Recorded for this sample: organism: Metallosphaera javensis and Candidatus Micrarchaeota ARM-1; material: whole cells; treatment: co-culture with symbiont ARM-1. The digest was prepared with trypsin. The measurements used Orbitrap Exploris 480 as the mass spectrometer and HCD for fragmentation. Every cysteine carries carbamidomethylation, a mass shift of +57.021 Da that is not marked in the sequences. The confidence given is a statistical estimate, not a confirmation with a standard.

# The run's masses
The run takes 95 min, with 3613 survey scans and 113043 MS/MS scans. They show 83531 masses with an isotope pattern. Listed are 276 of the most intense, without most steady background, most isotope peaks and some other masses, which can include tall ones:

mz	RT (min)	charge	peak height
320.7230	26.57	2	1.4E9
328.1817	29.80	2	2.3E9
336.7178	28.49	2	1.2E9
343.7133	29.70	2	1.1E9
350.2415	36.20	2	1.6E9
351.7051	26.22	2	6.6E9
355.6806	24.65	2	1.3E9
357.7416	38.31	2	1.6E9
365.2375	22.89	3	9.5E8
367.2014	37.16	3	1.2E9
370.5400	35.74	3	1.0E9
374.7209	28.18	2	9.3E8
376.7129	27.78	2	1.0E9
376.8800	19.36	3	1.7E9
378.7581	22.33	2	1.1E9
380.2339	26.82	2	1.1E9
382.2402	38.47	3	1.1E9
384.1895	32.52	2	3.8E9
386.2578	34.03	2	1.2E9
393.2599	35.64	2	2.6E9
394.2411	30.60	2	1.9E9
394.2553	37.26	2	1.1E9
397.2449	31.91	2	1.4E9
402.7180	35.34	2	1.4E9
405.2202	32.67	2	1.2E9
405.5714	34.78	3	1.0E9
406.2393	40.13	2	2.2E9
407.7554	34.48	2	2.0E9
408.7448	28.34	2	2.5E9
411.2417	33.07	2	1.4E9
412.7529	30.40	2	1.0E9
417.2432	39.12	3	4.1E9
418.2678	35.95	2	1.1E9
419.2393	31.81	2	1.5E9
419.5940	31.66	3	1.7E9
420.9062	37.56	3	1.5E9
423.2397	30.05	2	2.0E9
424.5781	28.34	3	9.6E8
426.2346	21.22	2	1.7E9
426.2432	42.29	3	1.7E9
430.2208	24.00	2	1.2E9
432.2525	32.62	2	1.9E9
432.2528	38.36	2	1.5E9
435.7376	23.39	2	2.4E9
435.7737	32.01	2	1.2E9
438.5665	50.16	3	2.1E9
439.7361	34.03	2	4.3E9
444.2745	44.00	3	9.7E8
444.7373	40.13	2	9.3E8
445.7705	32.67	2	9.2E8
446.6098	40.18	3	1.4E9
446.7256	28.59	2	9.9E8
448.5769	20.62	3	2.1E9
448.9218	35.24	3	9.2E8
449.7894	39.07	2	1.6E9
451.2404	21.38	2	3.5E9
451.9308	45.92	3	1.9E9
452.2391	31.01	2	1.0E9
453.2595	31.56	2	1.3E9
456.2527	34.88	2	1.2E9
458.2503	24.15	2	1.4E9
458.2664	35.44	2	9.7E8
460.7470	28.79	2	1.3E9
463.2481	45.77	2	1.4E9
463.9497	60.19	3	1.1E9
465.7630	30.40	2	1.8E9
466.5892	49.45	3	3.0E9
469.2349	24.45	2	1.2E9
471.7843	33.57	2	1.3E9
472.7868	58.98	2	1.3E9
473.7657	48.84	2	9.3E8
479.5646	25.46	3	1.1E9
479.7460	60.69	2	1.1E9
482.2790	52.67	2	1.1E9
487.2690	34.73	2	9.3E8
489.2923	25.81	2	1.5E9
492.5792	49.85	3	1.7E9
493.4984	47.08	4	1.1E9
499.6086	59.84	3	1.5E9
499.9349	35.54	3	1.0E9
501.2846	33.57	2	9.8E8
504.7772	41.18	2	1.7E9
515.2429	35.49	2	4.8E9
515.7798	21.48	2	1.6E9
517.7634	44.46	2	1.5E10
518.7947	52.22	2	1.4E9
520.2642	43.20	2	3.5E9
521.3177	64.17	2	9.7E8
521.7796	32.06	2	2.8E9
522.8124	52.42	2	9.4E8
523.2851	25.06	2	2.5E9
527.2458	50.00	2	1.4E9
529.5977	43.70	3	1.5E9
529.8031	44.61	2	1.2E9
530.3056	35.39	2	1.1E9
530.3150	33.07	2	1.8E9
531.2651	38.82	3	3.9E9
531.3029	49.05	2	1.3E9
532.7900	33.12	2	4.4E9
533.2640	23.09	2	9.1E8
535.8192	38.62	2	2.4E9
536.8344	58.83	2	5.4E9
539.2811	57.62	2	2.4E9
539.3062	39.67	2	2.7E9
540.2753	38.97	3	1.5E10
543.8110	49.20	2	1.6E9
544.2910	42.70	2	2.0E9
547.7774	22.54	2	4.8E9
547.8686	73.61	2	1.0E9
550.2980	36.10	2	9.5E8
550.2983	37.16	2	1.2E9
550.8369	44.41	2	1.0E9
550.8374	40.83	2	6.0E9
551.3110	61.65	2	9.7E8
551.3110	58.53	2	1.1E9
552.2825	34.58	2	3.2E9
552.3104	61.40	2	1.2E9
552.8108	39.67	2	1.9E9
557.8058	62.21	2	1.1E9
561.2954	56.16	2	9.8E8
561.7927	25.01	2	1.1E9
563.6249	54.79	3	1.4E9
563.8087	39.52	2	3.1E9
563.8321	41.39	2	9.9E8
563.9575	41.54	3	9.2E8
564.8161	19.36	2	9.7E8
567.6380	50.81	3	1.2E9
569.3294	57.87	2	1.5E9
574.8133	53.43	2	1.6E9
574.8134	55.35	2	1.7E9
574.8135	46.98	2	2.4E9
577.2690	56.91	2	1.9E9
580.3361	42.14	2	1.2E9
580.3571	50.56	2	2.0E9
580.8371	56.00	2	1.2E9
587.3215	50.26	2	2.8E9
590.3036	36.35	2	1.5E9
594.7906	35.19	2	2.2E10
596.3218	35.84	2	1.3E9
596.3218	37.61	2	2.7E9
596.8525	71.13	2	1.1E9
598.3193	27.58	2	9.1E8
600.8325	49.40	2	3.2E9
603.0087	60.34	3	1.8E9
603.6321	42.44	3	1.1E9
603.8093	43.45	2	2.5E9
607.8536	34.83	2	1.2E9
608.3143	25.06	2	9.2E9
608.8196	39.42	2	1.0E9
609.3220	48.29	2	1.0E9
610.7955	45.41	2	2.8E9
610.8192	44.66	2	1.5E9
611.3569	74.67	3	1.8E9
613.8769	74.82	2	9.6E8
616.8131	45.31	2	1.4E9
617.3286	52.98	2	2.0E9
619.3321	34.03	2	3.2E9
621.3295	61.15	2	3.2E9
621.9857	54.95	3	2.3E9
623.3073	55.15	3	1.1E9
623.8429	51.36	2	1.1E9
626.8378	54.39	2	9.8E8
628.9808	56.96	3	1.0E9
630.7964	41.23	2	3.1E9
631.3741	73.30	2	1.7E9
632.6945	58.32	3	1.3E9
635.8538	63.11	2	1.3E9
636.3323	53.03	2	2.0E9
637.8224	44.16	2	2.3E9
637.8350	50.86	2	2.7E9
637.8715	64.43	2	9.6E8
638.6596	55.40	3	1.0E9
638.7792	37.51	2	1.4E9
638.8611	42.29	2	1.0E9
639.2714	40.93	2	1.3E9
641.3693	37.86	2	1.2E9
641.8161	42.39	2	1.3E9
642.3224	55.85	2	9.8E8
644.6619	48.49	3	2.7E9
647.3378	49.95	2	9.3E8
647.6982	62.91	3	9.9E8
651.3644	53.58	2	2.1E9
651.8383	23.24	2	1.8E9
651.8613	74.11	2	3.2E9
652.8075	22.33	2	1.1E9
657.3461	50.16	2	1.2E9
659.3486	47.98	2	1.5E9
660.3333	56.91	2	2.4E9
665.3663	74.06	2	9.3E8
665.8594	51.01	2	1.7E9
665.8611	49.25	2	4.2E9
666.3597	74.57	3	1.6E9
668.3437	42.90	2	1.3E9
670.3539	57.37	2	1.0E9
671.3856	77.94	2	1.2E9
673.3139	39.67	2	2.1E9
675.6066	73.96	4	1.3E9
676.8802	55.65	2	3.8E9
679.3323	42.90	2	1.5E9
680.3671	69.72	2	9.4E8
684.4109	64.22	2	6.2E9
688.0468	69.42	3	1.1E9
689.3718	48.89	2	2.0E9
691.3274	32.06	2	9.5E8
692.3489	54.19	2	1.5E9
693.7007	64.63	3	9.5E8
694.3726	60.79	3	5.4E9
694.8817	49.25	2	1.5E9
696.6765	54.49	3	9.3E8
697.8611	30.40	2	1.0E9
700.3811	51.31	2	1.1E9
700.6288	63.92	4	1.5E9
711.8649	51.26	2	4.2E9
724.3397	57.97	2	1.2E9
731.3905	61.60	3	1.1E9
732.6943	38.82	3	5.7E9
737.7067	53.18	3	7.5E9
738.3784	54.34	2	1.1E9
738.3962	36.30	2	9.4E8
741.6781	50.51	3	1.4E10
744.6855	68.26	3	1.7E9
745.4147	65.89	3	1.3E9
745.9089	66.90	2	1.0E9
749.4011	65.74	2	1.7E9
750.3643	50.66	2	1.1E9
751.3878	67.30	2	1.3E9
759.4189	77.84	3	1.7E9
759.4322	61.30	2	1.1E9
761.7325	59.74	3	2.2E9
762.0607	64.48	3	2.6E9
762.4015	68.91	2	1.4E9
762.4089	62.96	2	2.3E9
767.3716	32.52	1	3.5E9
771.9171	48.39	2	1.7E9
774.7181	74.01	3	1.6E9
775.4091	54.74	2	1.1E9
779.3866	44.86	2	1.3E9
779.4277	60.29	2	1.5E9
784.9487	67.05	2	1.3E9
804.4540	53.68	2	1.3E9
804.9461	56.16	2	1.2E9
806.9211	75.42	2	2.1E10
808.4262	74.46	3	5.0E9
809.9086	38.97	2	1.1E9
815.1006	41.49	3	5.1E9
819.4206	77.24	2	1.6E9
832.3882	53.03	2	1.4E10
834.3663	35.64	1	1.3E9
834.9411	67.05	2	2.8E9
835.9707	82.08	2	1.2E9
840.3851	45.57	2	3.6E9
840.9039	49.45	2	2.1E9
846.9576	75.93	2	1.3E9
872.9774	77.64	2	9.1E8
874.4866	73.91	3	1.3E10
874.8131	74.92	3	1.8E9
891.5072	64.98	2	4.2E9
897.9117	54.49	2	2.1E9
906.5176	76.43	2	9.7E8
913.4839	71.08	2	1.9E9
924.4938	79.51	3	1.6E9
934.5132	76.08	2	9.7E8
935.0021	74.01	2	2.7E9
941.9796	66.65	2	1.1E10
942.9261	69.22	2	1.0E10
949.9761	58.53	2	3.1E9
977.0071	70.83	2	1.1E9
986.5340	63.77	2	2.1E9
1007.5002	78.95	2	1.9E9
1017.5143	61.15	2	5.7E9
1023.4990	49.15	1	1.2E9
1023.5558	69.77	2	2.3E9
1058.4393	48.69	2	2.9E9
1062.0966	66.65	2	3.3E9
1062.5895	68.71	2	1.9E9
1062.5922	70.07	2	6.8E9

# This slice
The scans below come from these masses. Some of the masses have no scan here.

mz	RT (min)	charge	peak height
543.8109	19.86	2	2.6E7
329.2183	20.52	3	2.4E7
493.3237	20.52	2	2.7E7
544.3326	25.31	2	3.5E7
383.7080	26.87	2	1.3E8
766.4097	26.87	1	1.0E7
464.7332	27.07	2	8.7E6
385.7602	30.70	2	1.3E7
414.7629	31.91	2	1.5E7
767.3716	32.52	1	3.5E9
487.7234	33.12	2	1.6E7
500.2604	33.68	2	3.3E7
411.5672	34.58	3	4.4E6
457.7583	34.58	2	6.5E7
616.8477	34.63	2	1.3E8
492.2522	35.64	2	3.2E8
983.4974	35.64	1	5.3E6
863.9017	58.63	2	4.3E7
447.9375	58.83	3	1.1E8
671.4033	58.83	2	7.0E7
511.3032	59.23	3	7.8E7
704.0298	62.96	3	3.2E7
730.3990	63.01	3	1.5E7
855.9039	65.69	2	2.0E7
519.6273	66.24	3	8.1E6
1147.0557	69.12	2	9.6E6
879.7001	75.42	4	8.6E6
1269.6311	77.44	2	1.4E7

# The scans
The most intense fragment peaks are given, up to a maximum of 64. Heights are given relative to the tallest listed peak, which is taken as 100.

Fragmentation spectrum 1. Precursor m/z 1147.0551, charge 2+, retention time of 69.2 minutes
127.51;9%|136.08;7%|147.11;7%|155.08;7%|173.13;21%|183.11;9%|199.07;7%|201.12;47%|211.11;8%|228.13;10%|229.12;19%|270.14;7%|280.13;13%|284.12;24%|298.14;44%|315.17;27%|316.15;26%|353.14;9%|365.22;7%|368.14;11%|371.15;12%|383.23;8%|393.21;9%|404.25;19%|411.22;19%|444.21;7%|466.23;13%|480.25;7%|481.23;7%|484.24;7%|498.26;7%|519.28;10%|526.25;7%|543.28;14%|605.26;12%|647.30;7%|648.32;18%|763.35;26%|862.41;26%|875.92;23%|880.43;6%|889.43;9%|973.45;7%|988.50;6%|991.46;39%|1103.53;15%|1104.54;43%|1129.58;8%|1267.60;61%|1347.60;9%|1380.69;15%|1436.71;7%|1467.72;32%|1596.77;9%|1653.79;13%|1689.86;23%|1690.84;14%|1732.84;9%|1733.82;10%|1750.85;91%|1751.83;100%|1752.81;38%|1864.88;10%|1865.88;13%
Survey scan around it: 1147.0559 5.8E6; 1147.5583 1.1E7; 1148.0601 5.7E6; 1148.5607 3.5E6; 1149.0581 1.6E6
Possible identities:
1) EVSLNPGESIYLEVDEDGSLK	almost certain, 99%
Identified fragments:
136.08 immonium Y
147.11 y1
155.08 internal-PG
201.12 a2
211.11 b2-H2O
228.13 internal-LN
229.12 b2
284.12 internal-PGE
298.14 b3-H2O
315.17 internal-SLN
316.15 b3
371.15 internal-PGES
404.25 y4
411.22 b4-H2O
484.24 internal-PGESI
519.28 y5
526.25 b5-NH3
543.28 b5
647.30 internal-PGESIY
648.32 y6
763.35 y7
862.41 y8
875.92 y16^2
973.45 y9-H2O
991.46 y9
1104.54 y10
1267.60 y11
1380.69 y12
1467.72 y13
1596.77 y14
1653.79 y15
1732.84 y16-H2O
1733.82 y16-NH3
1750.85 y16
1864.88 y17
1865.88 y17 M+1

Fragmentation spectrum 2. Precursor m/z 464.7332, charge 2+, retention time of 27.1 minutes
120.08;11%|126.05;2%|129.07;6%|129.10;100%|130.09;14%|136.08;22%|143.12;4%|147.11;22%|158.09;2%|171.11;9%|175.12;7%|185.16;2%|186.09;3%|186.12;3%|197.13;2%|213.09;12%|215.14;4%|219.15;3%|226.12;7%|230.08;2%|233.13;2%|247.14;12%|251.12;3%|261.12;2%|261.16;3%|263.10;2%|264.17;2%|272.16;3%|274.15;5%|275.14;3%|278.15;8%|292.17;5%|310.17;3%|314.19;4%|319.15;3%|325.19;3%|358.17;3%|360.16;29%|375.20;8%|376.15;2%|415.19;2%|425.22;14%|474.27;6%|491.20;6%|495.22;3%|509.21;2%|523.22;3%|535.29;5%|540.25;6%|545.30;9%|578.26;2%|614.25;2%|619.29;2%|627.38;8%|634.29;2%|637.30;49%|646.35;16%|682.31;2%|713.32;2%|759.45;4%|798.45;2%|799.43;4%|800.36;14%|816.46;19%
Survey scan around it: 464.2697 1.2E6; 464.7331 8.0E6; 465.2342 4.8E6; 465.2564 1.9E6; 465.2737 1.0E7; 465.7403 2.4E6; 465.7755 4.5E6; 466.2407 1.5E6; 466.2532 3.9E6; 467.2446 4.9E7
Possible identities:
1) KYPDFMK	almost certain, 99%
Identified fragments:
120.08 immonium F
129.10 y1-H2O
130.09 y1-NH3
136.08 immonium Y
147.11 y1
261.12 y2-NH3
264.17 a2
274.15 b2-H2O
275.14 b2-NH3
278.15 y2
292.17 b2
319.15 y5^2
360.16 internal-PDF
376.15 internal-YPD
425.22 y3
491.20 internal-PDFM
523.22 y4-NH3
540.25 y4
619.29 y5-H2O
637.30 y5
800.36 y6
Likely also present: IGLTAVNNK, 2+, precursor 465.27. Ions: b2 171.11, y2 261.16, y3 375.20, y4 474.27, y5 545.30, y6 646.35, y8 816.46

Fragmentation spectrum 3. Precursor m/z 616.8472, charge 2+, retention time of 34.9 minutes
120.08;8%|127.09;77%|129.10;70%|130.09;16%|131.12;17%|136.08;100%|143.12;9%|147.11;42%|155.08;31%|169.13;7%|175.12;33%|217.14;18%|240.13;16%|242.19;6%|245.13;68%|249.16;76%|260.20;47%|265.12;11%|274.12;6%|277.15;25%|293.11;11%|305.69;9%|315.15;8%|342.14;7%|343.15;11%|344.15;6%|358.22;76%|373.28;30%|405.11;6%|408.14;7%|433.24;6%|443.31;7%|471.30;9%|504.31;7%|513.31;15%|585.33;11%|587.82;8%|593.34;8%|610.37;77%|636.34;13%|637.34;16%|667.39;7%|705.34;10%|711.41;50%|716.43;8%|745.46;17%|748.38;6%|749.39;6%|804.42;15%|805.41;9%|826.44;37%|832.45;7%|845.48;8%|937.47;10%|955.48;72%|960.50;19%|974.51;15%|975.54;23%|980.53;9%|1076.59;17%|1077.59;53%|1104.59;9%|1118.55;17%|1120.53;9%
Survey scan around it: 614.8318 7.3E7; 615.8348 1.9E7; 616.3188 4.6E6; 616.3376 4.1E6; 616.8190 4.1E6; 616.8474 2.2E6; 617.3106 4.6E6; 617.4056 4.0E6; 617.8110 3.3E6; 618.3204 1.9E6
Possible identities:
1) KETEPIAFGLK	almost certain, 98%
Identified fragments:
120.08 immonium F
129.10 y1-H2O
130.09 y1-NH3
147.11 y1
240.13 b2-H2O
242.19 y2-H2O
260.20 y2
745.46 y7
955.48 b9-H2O
1104.59 y10

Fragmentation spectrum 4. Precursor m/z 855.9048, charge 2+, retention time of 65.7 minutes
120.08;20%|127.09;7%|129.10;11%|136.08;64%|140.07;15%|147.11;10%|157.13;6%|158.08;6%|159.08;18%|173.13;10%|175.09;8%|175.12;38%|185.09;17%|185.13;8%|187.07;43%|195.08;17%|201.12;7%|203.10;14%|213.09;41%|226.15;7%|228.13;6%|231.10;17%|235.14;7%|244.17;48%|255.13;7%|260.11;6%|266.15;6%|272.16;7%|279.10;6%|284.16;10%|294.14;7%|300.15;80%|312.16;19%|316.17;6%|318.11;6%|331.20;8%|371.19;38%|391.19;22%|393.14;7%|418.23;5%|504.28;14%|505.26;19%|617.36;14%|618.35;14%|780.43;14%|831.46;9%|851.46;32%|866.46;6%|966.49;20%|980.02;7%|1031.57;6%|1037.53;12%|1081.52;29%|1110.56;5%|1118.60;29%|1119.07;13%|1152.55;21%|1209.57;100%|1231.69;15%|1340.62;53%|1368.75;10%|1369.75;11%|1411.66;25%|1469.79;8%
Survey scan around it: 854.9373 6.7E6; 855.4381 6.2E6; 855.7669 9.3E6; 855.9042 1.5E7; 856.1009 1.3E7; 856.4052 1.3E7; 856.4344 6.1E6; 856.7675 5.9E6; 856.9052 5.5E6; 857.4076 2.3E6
Possible identities:
1) DALAMGADDAYLITDR	almost certain, 99%
Identified fragments:
136.08 immonium Y
157.13 internal-AL-CO
159.08 a2
175.12 y1
185.13 internal-AL
187.07 b2
260.11 internal-AMG
272.16 a3
300.15 b3
371.19 b4
391.19 y3
504.28 y4
617.36 y5
780.43 y6
851.46 y7
966.49 y8
1081.52 y9
1152.55 y10
1209.57 y11
1340.62 y12
1411.66 y13

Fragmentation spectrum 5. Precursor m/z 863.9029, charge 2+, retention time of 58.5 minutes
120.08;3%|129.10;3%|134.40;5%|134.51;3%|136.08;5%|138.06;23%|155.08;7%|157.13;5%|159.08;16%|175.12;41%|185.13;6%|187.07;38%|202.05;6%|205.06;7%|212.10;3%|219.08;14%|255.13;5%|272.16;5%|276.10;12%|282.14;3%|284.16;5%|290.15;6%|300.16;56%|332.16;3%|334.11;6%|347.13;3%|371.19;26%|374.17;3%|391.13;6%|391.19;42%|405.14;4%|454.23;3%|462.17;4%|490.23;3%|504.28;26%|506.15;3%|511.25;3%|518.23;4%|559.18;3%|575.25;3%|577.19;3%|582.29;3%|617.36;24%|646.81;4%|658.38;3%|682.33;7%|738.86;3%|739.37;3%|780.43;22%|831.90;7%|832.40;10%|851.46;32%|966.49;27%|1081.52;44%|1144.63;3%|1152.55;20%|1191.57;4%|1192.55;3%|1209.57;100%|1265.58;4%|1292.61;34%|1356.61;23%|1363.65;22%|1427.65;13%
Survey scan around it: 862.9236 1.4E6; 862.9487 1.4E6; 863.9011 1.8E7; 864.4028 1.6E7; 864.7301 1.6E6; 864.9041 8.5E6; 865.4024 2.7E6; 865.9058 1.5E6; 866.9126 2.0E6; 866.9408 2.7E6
Against scan 4, this peptide measures about 16.00 Da heavier. Shared peaks include scan 4's y4, y5, y6, y7, y8, y9, y10 and y11. Shifted by that mass: that scan's y12 to 1356.61, y13 to 1427.65.
Possible identities:
1) DALAM[Oxidation]GADDAYLITDR	almost certain, 99%
Identified fragments:
136.08 immonium Y
157.13 internal-AL-CO
159.08 a2
175.12 y1
185.13 internal-AL
187.07 b2
205.06 internal-M[Oxidation]G
219.08 internal-AM[Oxidation]
272.16 a3
276.10 internal-AM[Oxidation]G
282.14 b3-H2O
290.15 y2
300.16 b3
332.16 internal-LAM[Oxidation]
371.19 b4
374.17 y3-NH3
391.13 internal-M[Oxidation]GAD
391.19 y3
454.23 b5-CH4SO
490.23 a5
504.28 y4
511.25 b6-CH4SO
518.23 b5
575.25 b6
582.29 b7-CH4SO
617.36 y5
780.43 y6
831.90 precursor-CH4SO^2
832.40 precursor-CH4SO^2 M+1
851.46 y7
966.49 y8
1081.52 y9
1152.55 y10
1191.57 y11-H2O
1192.55 y11-NH3
1209.57 y11
1292.61 y12-CH4SO
1356.61 y12
1363.65 y13-CH4SO
1427.65 y13

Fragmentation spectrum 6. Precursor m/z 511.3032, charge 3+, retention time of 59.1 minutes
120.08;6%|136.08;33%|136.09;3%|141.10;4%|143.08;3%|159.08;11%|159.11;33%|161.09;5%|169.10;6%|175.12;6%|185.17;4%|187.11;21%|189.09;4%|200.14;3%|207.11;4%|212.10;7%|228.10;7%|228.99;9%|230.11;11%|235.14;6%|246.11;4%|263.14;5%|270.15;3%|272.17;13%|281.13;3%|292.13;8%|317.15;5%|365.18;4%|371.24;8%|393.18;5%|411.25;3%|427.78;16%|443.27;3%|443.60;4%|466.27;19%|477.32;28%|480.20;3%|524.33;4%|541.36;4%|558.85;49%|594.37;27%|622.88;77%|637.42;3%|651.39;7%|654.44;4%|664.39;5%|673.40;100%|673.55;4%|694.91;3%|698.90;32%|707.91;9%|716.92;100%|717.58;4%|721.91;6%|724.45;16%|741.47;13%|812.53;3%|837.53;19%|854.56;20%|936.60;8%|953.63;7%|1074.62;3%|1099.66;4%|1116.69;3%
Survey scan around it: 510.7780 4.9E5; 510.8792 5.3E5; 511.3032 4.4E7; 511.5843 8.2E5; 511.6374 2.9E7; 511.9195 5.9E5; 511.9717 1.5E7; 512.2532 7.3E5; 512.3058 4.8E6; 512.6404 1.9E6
Possible identities:
1) VSTGAYVLSLLRPR	almost certain, 99%
Identified fragments:
136.08 immonium Y
159.08 internal-TG
159.11 a2
161.09 internal-ST-CO
169.10 b2-H2O
175.12 y1
187.11 b2
189.09 internal-ST
212.10 internal-TGA-H2O
228.10 internal-STG-H2O
230.11 internal-TGA
235.14 internal-YV-CO
246.11 internal-STG
263.14 internal-YV
270.15 b3-H2O
272.17 y2
292.13 internal-GAY
317.15 internal-STGA
371.24 y6^2
393.18 internal-TGAY
411.25 y3-NH3
427.78 y7^2
477.32 y8^2
524.33 y4-NH3
541.36 y4
558.85 y9^2
594.37 y10^2
622.88 y11^2
654.44 y5
664.39 y12-H2O^2
673.40 y12^2
707.91 y13-H2O^2
716.92 y13^2
724.45 y6-NH3
741.47 y6
837.53 y7-NH3
854.56 y7
936.60 y8-NH3
953.63 y8
1099.66 y9-NH3
1116.69 y9

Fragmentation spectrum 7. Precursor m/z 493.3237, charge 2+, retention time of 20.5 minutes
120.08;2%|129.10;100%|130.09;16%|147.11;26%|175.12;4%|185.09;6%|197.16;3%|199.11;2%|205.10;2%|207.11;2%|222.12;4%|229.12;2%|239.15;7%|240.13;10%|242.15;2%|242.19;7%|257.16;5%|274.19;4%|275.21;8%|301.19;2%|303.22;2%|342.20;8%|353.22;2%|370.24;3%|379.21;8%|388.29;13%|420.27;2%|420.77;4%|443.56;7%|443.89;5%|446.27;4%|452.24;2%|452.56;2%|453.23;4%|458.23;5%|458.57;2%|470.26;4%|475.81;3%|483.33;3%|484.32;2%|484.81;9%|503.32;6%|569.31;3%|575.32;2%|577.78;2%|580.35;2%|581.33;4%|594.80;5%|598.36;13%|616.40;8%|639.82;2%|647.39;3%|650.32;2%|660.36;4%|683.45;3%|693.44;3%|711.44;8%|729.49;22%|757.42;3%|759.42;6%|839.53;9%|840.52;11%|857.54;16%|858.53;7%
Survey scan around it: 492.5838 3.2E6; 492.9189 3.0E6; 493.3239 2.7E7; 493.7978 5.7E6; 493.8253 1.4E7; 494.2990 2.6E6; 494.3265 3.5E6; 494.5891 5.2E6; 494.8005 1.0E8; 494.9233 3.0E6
Possible identities:
1) KGAIIDIKK	almost certain, 99%
Identified fragments:
129.10 y1-H2O
130.09 y1-NH3
147.11 y1
229.12 internal-ID
239.15 b3-H2O
240.13 b3-NH3
242.15 internal-GAI
242.19 internal-IK
257.16 b3
275.21 y2
342.20 internal-IID
353.22 b4-NH3
370.24 b4
388.29 y3
420.27 b8^2
420.77 y8-NH3^2
483.33 b5
484.32 precursor-H2O^2
484.81 precursor-NH3^2
503.32 y4
580.35 b6-H2O
581.33 b6-NH3
598.36 b6
616.40 y5
683.45 a7
711.44 b7
729.49 y6
839.53 b8
840.52 y8-NH3
857.54 y8

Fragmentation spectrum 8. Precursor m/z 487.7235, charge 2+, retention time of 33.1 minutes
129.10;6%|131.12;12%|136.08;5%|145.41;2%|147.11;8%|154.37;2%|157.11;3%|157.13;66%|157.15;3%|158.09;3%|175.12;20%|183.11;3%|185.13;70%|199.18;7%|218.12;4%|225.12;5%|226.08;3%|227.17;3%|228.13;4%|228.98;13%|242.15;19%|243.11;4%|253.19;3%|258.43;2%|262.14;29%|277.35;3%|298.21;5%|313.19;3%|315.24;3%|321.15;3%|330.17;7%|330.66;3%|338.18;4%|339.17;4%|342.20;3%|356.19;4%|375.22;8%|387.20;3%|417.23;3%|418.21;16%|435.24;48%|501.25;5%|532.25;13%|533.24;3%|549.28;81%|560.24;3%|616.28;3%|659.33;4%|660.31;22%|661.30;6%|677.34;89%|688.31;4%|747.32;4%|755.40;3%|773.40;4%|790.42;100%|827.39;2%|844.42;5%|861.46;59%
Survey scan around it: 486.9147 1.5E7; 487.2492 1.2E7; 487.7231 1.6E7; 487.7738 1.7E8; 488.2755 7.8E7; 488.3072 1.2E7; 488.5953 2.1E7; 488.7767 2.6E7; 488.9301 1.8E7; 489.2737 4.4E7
Possible identities:
1) INMDYYR	highly likely, 90%
Identified fragments:
136.08 immonium Y
157.11 y1-H2O
158.09 y1-NH3
175.12 y1
228.13 b2
321.15 y2-NH3
338.18 y2
501.25 y3
616.28 y4
747.32 y5

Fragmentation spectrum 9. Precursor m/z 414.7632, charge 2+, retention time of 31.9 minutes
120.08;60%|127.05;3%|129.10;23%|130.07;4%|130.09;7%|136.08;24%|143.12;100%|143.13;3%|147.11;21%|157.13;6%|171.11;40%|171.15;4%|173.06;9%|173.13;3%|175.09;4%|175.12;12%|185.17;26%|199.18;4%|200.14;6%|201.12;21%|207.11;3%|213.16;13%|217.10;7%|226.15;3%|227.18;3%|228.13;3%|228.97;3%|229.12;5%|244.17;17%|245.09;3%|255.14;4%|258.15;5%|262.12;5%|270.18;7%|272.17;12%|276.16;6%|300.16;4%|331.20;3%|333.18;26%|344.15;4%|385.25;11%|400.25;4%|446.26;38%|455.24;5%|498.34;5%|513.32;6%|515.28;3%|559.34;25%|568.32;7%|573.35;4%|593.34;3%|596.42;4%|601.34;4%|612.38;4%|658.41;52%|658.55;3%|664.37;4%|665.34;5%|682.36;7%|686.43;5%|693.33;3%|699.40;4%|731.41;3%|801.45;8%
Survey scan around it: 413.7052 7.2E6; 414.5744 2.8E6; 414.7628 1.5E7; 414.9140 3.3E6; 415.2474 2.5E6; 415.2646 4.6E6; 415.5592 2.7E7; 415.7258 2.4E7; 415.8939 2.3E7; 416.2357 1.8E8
Possible identities:
1) GLVIAVEK	more likely than not, 75%
Identified fragments:
129.10 y1-H2O
130.09 y1-NH3
143.12 a2
147.11 y1
171.11 b2
185.17 internal-LV-CO
201.12 internal-VE-CO
213.16 internal-LV
229.12 internal-VE
258.15 y2-H2O
270.18 b3
276.16 y2
300.16 internal-AVE
446.26 y4
559.34 y5
658.41 y6

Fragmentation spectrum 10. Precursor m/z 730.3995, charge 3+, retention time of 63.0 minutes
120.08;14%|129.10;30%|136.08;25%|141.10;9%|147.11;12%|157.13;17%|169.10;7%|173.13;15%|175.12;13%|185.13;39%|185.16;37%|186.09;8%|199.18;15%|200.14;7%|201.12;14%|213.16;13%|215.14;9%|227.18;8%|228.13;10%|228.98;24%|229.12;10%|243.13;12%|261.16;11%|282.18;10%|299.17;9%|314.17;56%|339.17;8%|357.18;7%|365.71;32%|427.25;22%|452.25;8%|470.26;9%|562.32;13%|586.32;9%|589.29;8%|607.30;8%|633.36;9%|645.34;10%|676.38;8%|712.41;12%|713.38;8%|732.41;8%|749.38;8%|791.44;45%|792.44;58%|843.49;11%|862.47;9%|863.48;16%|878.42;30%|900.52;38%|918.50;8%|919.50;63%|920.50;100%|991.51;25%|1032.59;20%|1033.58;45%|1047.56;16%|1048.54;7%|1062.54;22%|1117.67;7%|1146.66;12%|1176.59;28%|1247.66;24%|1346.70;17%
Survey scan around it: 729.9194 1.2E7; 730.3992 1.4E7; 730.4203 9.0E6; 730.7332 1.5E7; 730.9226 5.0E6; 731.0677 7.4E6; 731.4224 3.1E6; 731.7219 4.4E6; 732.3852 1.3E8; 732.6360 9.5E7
Possible identities:
1) KSQLEYELANLGIPASTLNK	almost certain, 99%
Identified fragments:
129.10 y1-H2O
136.08 immonium Y
147.11 y1
261.16 y2
282.18 internal-IPA
299.17 internal-LAN
314.17 internal-ELA
357.18 internal-PAST
365.71 y7^2
470.26 internal-PASTL
562.32 y5
586.32 b5
633.36 y6
645.34 b11^2
712.41 y7-H2O
713.38 y7-NH3
749.38 b6
843.49 y8
878.42 b7
900.52 y9
991.51 b8
1062.54 b9
1176.59 b10
1346.70 b12

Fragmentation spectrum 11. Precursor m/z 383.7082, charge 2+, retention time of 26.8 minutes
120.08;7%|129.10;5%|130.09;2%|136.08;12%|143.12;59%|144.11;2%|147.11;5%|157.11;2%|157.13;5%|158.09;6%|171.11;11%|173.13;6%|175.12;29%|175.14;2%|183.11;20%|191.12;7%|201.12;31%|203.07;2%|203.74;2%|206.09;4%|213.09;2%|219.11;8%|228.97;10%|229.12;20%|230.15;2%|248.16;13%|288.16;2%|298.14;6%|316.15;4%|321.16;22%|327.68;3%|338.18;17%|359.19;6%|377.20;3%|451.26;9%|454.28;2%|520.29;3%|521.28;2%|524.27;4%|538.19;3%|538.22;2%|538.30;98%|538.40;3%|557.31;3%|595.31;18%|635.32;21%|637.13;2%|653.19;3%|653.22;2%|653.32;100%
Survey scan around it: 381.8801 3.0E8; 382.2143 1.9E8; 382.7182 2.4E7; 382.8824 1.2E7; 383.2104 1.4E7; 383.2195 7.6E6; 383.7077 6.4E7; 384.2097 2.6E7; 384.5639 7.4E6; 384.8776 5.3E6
Possible identities:
1) GIAFETK isolated at M+1	highly likely, 85%
Identified fragments:
120.08 immonium F
129.10 y1-H2O
130.09 y1-NH3
143.12 a2
147.11 y1
171.11 b2
230.15 y2-H2O
248.16 y2
359.19 y3-H2O
377.20 y3
524.27 y4
595.31 y5

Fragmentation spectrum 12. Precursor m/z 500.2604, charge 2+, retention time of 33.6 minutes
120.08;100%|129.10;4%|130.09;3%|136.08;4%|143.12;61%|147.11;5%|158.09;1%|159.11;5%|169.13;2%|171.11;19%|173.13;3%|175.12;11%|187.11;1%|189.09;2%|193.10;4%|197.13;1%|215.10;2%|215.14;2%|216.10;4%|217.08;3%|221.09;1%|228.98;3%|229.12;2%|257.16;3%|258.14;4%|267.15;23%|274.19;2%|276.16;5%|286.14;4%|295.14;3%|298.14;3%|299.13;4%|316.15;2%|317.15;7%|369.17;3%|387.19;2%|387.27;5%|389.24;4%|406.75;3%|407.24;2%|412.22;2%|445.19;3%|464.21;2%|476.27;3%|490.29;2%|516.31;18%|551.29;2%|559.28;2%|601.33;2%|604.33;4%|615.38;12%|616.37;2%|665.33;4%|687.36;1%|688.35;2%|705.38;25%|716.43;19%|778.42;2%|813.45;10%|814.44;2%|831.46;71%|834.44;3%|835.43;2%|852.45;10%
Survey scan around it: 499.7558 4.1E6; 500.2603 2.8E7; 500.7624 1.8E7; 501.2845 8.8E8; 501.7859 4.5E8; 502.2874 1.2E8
Possible identities:
1) FFTNTIEK	almost certain, 99%
Identified fragments:
120.08 immonium F
129.10 y1-H2O
130.09 y1-NH3
147.11 y1
258.14 y2-H2O
267.15 a2
276.16 y2
295.14 b2
299.13 internal-TNT-H2O
317.15 internal-TNT
389.24 y3
464.21 internal-FTNT
490.29 y4
604.33 y5
687.36 y6-H2O
688.35 y6-NH3
705.38 y6
834.44 y7-H2O
835.43 y7-NH3
852.45 y7

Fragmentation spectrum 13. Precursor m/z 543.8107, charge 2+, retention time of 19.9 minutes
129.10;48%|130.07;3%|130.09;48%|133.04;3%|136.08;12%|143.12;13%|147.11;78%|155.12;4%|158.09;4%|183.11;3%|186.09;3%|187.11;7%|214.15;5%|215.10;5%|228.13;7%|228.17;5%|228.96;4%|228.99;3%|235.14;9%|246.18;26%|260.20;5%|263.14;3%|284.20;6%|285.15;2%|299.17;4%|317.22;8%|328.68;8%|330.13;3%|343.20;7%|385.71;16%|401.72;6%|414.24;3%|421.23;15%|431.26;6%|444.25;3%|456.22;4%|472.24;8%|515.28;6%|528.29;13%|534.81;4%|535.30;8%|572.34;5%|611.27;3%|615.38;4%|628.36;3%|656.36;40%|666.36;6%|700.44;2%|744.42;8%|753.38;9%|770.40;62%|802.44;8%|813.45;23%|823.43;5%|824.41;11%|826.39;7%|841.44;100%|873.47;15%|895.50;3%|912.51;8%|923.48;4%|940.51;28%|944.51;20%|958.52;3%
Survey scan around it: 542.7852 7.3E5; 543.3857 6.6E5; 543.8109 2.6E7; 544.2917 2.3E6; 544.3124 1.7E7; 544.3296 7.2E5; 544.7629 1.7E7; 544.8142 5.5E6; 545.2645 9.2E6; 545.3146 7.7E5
Possible identities:
1) K[Methyl]AEEALNAVK	highly likely, 90%
Identified fragments:
129.10 y1-H2O
130.09 y1-NH3
147.11 y1
158.09 internal-NA-CO
186.09 internal-NA
214.15 b2
228.13 internal-LN
228.17 y2-H2O
246.18 y2
285.15 internal-NAV
299.17 internal-ALN
317.22 y3
328.68 b6^2
330.13 internal-AEE
343.20 b3
385.71 b7^2
414.24 y4-NH3
421.23 b8^2
431.26 y4
472.24 b4
534.81 precursor-H2O^2
535.30 precursor-NH3^2
615.38 y6
628.36 a6
656.36 b6
744.42 y7
753.38 b7-NH3
770.40 b7
813.45 a8
823.43 b8-H2O
824.41 b8-NH3
841.44 b8
873.47 y8
912.51 a9
923.48 b9-NH3
940.51 b9
944.51 y9

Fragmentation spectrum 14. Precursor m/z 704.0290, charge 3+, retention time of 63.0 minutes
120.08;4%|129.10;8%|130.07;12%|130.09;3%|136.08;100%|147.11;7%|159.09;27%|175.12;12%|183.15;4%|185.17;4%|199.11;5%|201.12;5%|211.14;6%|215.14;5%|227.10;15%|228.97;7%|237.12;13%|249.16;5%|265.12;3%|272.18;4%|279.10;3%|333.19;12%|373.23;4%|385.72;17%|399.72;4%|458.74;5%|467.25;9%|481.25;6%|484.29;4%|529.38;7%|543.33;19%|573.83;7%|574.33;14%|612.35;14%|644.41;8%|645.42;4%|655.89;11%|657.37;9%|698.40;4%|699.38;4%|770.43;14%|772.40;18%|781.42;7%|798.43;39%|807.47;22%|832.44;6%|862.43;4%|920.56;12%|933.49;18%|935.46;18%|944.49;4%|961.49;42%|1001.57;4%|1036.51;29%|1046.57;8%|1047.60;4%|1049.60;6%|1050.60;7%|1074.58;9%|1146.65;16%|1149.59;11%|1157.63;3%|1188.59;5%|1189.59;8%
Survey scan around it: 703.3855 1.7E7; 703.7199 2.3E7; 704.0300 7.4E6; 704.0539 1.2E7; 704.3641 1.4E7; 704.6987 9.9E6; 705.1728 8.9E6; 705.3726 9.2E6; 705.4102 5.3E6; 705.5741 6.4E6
Possible identities:
1) VIRDQWYITYDNPLWK	almost certain, 99%
Identified fragments:
129.10 y1-H2O
130.09 y1-NH3
136.08 immonium Y
147.11 y1
159.09 immonium W
183.15 internal-PL-CO
185.17 a2
211.14 internal-PL
215.14 internal-IT
279.10 internal-YD
333.19 y2
399.72 b6^2
481.25 b7^2
484.29 b4
543.33 y4
612.35 b5
657.37 y5
770.43 a6
772.40 y6
798.43 b6
933.49 a7
935.46 y7
961.49 b7
1036.51 y8
1046.57 a8
1074.58 b8
1149.59 y9

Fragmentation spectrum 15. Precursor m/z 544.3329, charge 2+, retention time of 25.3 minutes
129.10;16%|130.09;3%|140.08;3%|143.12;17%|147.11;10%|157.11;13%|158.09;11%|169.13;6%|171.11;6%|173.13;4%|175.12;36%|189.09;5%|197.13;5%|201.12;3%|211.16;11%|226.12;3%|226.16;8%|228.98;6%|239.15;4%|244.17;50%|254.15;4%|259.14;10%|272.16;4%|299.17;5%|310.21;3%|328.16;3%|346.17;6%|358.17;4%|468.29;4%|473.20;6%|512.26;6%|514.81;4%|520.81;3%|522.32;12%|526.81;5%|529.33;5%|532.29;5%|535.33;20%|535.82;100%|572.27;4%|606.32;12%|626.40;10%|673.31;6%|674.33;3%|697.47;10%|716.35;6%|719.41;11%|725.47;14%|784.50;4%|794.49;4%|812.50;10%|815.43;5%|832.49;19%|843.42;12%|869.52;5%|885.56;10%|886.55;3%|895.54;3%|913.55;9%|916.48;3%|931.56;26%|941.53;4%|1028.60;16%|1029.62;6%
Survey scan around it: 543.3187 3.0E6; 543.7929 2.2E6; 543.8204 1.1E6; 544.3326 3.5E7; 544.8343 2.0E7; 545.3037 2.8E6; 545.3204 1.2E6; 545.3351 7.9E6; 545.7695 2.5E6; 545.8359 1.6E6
Possible identities:
1) RVLLGSVSTR	almost certain, 99%
Identified fragments:
143.12 internal-LG-CO
157.11 y1-H2O
158.09 y1-NH3
171.11 internal-LG
175.12 y1
189.09 internal-ST
239.15 b2-NH3
259.14 y2-NH3
346.17 y3-NH3
535.33 precursor-H2O^2
535.82 precursor-NH3^2
606.32 y6
626.40 b6
697.47 a7
719.41 y7
725.47 b7
784.50 a8
794.49 b8-H2O
812.50 b8
832.49 y8
885.56 a9
895.54 b9-H2O
913.55 b9
931.56 y9

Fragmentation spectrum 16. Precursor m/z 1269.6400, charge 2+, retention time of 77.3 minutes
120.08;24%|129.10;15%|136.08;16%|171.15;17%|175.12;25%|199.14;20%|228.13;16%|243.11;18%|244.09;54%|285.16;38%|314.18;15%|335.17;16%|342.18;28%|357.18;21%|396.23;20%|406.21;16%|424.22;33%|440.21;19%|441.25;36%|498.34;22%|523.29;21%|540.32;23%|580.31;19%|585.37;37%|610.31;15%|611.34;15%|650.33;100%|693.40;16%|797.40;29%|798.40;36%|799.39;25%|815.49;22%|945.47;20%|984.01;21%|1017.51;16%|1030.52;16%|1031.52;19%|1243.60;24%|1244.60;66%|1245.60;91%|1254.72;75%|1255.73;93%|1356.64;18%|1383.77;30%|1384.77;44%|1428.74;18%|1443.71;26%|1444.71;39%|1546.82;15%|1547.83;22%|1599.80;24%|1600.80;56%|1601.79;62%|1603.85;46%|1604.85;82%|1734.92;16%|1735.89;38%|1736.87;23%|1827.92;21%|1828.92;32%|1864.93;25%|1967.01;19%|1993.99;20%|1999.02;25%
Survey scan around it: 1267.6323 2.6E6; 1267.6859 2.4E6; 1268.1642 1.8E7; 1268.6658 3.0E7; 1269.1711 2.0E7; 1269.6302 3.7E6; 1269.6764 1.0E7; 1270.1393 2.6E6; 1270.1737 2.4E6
Possible identities: none found

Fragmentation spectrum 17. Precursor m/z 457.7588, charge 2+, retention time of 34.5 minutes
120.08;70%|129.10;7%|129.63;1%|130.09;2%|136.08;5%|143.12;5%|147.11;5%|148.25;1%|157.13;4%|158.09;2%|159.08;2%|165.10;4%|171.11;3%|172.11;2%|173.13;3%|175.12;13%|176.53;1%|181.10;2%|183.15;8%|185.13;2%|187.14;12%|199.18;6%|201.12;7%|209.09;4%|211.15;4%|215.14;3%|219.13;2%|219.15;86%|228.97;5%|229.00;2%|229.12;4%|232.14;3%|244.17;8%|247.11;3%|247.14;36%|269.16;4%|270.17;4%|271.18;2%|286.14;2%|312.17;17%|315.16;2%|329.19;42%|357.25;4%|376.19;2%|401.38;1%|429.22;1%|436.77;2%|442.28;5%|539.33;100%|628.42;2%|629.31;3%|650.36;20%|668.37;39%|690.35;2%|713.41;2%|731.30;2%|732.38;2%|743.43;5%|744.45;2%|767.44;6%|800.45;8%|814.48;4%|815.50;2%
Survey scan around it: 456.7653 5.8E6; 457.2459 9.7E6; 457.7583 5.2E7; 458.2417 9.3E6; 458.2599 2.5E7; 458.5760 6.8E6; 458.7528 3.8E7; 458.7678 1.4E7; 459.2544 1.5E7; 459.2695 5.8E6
Possible identities:
1) FVEPIPGR	almost certain, 99%
Identified fragments:
120.08 immonium F
158.09 y1-NH3
175.12 y1
183.15 internal-PI-CO
201.12 internal-VE-CO
211.15 internal-PI
219.15 a2
229.12 internal-VE
232.14 y2
247.14 b2
270.17 y5^2
312.17 y3-NH3
329.19 y3
376.19 b3
442.28 y4
539.33 y5
650.36 y6-H2O
668.37 y6
767.44 y7

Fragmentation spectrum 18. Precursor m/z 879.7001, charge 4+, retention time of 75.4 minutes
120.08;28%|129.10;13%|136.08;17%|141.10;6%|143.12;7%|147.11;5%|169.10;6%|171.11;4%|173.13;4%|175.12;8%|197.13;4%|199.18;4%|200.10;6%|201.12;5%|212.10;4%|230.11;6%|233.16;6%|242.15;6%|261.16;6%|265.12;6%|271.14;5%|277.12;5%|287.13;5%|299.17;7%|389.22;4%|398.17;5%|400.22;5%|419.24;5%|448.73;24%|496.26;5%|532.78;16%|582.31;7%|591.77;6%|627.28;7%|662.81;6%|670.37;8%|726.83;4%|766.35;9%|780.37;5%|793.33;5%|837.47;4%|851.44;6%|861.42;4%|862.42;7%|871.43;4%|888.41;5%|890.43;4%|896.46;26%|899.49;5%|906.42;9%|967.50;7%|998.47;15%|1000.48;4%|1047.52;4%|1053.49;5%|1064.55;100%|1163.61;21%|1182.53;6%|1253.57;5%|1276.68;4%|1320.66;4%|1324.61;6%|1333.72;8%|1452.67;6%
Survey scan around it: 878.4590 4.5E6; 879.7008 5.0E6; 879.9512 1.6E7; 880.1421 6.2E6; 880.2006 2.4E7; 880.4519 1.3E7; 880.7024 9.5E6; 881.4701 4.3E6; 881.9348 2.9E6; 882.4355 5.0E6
Possible identities:
1) EYNEKEIFEAAQIFLQTQGIVPAPESSHAIR	almost certain, 99%
Identified fragments:
120.08 immonium F
136.08 immonium Y
141.10 internal-PA-CO
143.12 internal-GI-CO
169.10 internal-PA
171.11 internal-GI
175.12 y1
197.13 internal-VP
200.10 internal-AQ
212.10 internal-QT-H2O
230.11 internal-QT
233.16 internal-IF-CO
242.15 internal-QI
261.16 internal-IF
265.12 a2
271.14 internal-AAQ
277.12 internal-FE
287.13 internal-TQG
299.17 internal-QGI
389.22 internal-QIF
448.73 y8^2
532.78 y10^2
582.31 y11^2
591.77 b9^2
627.28 b10^2
662.81 b11^2
670.37 y6
726.83 b12^2
793.33 b6
888.41 b7-H2O
896.46 y8
906.42 b7
967.50 y9
1047.52 y10-NH3
1053.49 b8
1064.55 y10
1163.61 y11
1182.53 b9
1253.57 b10
1324.61 b11
1333.72 y13
1452.67 b12

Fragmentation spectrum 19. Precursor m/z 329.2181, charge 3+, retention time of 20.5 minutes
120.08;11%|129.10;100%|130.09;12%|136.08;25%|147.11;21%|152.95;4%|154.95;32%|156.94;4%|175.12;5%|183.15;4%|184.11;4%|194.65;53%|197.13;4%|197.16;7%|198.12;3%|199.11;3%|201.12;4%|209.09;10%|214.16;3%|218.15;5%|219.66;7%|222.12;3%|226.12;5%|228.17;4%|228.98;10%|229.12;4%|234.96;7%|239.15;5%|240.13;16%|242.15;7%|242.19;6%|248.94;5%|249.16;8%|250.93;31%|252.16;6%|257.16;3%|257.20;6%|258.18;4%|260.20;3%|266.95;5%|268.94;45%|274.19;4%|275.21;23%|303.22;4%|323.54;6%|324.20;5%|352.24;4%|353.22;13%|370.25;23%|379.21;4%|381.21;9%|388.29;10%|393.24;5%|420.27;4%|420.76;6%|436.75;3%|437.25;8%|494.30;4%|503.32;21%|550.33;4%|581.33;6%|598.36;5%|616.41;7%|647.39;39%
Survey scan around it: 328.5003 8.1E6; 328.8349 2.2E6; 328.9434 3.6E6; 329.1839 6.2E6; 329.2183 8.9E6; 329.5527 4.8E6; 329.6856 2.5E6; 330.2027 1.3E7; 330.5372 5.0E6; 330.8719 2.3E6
The same neutral mass as scan 7, at another charge and at about the same time. The peaks in common include scan 7's b4, b6, b8^2, y1, y2, y3, y4 and y5.
Possible identities:
1) KGAIIDIKK	almost certain, 99%
Identified fragments:
120.08 b3-H2O^2
129.10 y1-H2O
130.09 y1-NH3
147.11 y1
194.65 y3^2
239.15 b3-H2O
240.13 b3-NH3
252.16 y4^2
257.16 b3
257.20 y2-H2O
258.18 y2-NH3
275.21 y2
323.54 precursor-NH3^3
352.24 b4-H2O
353.22 b4-NH3
370.25 b4
388.29 y3
420.27 b8^2
420.76 y8-NH3^2
503.32 y4
581.33 b6-NH3
598.36 b6
616.41 y5

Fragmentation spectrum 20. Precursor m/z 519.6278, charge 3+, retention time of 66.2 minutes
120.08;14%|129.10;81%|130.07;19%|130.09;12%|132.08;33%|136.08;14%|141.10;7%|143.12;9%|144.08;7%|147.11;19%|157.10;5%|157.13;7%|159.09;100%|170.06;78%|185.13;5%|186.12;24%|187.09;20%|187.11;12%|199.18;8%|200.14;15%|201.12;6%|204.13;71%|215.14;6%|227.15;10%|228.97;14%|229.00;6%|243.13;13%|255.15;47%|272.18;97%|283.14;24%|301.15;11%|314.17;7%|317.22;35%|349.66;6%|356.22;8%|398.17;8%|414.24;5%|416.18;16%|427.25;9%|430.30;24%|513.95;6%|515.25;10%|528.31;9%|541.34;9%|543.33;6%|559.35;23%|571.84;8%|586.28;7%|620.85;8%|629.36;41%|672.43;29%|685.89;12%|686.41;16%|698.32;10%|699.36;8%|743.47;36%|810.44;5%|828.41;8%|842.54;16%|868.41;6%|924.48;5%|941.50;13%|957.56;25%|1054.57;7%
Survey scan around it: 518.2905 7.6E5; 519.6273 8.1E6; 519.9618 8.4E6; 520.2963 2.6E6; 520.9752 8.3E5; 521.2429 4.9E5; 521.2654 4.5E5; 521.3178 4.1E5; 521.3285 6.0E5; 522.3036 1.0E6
Possible identities:
1) WIN[Deamidated]GKDVALELLGK	highly likely, 90%
Identified fragments:
129.10 y1-H2O
130.09 y1-NH3
147.11 y1
157.13 internal-AL-CO
159.09 immonium W
185.13 internal-AL
186.12 y2-H2O
187.11 y2-NH3
204.13 y2
215.14 internal-LE-CO
243.13 internal-LE
272.18 a2
301.15 internal-N[Deamidated]GK
314.17 internal-ALE
317.22 y3
349.66 b6-NH3^2
356.22 internal-LEL
398.17 b3-NH3
416.18 internal-N[Deamidated]GKD
427.25 internal-ALEL
430.30 y4
513.95 precursor-NH3^3
541.34 y5-H2O
543.33 y10^2
559.35 y5
571.84 y11^2
629.36 y12^2
672.43 y6
685.89 y13^2
698.32 b6-NH3
743.47 y7
842.54 y8
868.41 b8-NH3
957.56 y9

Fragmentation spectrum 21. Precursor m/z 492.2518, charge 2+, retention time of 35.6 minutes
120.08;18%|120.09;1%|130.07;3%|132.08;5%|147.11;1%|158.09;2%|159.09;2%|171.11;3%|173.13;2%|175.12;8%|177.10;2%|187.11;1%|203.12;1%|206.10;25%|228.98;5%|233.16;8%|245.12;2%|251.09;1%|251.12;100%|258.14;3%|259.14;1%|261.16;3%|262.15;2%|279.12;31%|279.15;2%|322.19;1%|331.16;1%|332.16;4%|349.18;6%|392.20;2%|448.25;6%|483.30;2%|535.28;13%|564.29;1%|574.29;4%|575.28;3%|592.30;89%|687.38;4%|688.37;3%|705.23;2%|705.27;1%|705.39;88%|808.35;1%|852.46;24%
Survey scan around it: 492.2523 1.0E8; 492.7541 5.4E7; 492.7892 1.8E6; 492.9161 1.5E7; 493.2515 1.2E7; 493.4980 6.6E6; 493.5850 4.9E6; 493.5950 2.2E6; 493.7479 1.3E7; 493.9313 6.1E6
Possible identities:
1) MFLGSVSSR	almost certain, 99%
Identified fragments:
120.08 immonium F
158.09 y1-NH3
171.11 internal-LG
175.12 y1
187.11 internal-SV
233.16 internal-FL-CO
245.12 y2-NH3
251.12 a2
258.14 internal-LGS
259.14 y5-H2O^2
261.16 internal-FL
262.15 y2
279.12 b2
331.16 internal-GSVS
332.16 y3-NH3
349.18 y3
448.25 y4
535.28 y5
574.29 y6-H2O
575.28 y6-NH3
592.30 y6
687.38 y7-H2O
688.37 y7-NH3
705.39 y7
852.46 y8

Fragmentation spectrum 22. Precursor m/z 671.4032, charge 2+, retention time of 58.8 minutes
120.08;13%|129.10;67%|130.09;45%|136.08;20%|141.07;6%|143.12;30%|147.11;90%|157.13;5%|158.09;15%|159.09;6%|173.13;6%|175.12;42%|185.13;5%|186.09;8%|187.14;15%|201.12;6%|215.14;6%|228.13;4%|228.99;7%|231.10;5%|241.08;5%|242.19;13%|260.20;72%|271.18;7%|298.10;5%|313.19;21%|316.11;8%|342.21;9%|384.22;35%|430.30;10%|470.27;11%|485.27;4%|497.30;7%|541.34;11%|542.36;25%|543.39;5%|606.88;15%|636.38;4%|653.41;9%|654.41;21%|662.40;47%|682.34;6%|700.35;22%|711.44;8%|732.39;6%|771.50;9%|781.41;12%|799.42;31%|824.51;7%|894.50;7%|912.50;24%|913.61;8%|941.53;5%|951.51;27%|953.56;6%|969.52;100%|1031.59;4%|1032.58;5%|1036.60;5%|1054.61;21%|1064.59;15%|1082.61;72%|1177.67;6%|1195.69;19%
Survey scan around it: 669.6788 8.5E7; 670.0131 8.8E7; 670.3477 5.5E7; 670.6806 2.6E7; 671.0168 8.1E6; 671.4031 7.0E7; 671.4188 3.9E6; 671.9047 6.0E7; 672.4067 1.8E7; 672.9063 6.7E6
Possible identities:
1) EEGLK[Methyl]EVLGILK	highly likely, 85%
Identified fragments:
129.10 y1-H2O
130.09 y1-NH3
147.11 y1
231.10 a2
241.08 b2-H2O
242.19 y2-H2O
260.20 y2
298.10 b3-H2O
316.11 b3
430.30 y4
485.27 b9^2
542.36 y10^2
543.39 y5
606.88 y11^2
662.40 precursor-H2O^2
682.34 b6-H2O
700.35 b6
771.50 y7
781.41 b7-H2O
799.42 b7
894.50 b8-H2O
912.50 b8
913.61 y8
941.53 a9
951.51 b9-H2O
969.52 b9
1054.61 a10
1064.59 b10-H2O
1082.61 b10
1195.69 b11

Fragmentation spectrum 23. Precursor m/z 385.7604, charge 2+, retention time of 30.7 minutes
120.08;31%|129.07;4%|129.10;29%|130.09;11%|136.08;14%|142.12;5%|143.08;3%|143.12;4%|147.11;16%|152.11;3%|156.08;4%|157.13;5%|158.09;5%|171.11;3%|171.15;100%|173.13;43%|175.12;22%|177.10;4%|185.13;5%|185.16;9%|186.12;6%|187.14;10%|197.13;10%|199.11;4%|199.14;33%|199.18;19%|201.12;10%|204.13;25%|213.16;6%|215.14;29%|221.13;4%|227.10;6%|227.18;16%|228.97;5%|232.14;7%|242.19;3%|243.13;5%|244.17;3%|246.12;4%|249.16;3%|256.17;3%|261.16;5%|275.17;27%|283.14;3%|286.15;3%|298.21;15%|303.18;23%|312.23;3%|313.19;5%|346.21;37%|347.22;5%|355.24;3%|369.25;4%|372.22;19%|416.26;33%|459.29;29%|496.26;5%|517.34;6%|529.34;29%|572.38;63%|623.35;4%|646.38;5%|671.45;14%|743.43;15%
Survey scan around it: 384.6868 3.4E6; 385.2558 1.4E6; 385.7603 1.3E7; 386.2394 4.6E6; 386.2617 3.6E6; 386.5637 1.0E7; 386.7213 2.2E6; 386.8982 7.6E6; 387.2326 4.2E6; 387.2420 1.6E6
Possible identities:
1) VVLLAAGK	almost certain, 99%
Identified fragments:
129.07 internal-AG
129.10 y1-H2O
130.09 y1-NH3
143.08 internal-AA
147.11 y1
157.13 internal-LA-CO
171.15 a2
185.13 internal-LA
185.16 internal-VL-CO
186.12 y2-H2O
199.14 b2
199.18 internal-LL-CO
204.13 y2
213.16 internal-VL
227.18 internal-LL
256.17 internal-LAA
275.17 y3
298.21 internal-LLA
312.23 b3
313.19 internal-LAAG
346.21 y4
369.25 internal-LLAA
459.29 y5
572.38 y6
671.45 y7

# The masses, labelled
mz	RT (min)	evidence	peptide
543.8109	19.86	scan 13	K[Methyl]AEEALNAVK
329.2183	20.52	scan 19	KGAIIDIKK
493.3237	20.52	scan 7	KGAIIDIKK
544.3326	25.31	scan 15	RVLLGSVSTR
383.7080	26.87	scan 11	GIAFETK isolated at M+1
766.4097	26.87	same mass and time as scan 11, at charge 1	GIAFETK isolated at M+1
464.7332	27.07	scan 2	KYPDFMK
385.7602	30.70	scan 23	VVLLAAGK
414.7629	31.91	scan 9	GLVIAVEK (uncertain)
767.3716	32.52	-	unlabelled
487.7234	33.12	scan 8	INMDYYR
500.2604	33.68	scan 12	FFTNTIEK
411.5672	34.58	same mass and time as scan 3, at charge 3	KETEPIAFGLK
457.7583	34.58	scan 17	FVEPIPGR
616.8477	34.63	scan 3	KETEPIAFGLK
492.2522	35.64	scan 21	MFLGSVSSR
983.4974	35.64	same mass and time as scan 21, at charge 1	MFLGSVSSR
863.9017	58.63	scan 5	DALAM[Oxidation]GADDAYLITDR
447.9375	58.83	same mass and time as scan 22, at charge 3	EEGLK[Methyl]EVLGILK
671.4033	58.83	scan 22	EEGLK[Methyl]EVLGILK
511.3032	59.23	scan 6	VSTGAYVLSLLRPR
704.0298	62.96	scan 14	VIRDQWYITYDNPLWK
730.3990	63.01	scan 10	KSQLEYELANLGIPASTLNK
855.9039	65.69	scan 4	DALAMGADDAYLITDR
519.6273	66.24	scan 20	WIN[Deamidated]GKDVALELLGK
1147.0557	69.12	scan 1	EVSLNPGESIYLEVDEDGSLK
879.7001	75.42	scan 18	EYNEKEIFEAAQIFLQTQGIVPAPESSHAIR
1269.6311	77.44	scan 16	unlabelled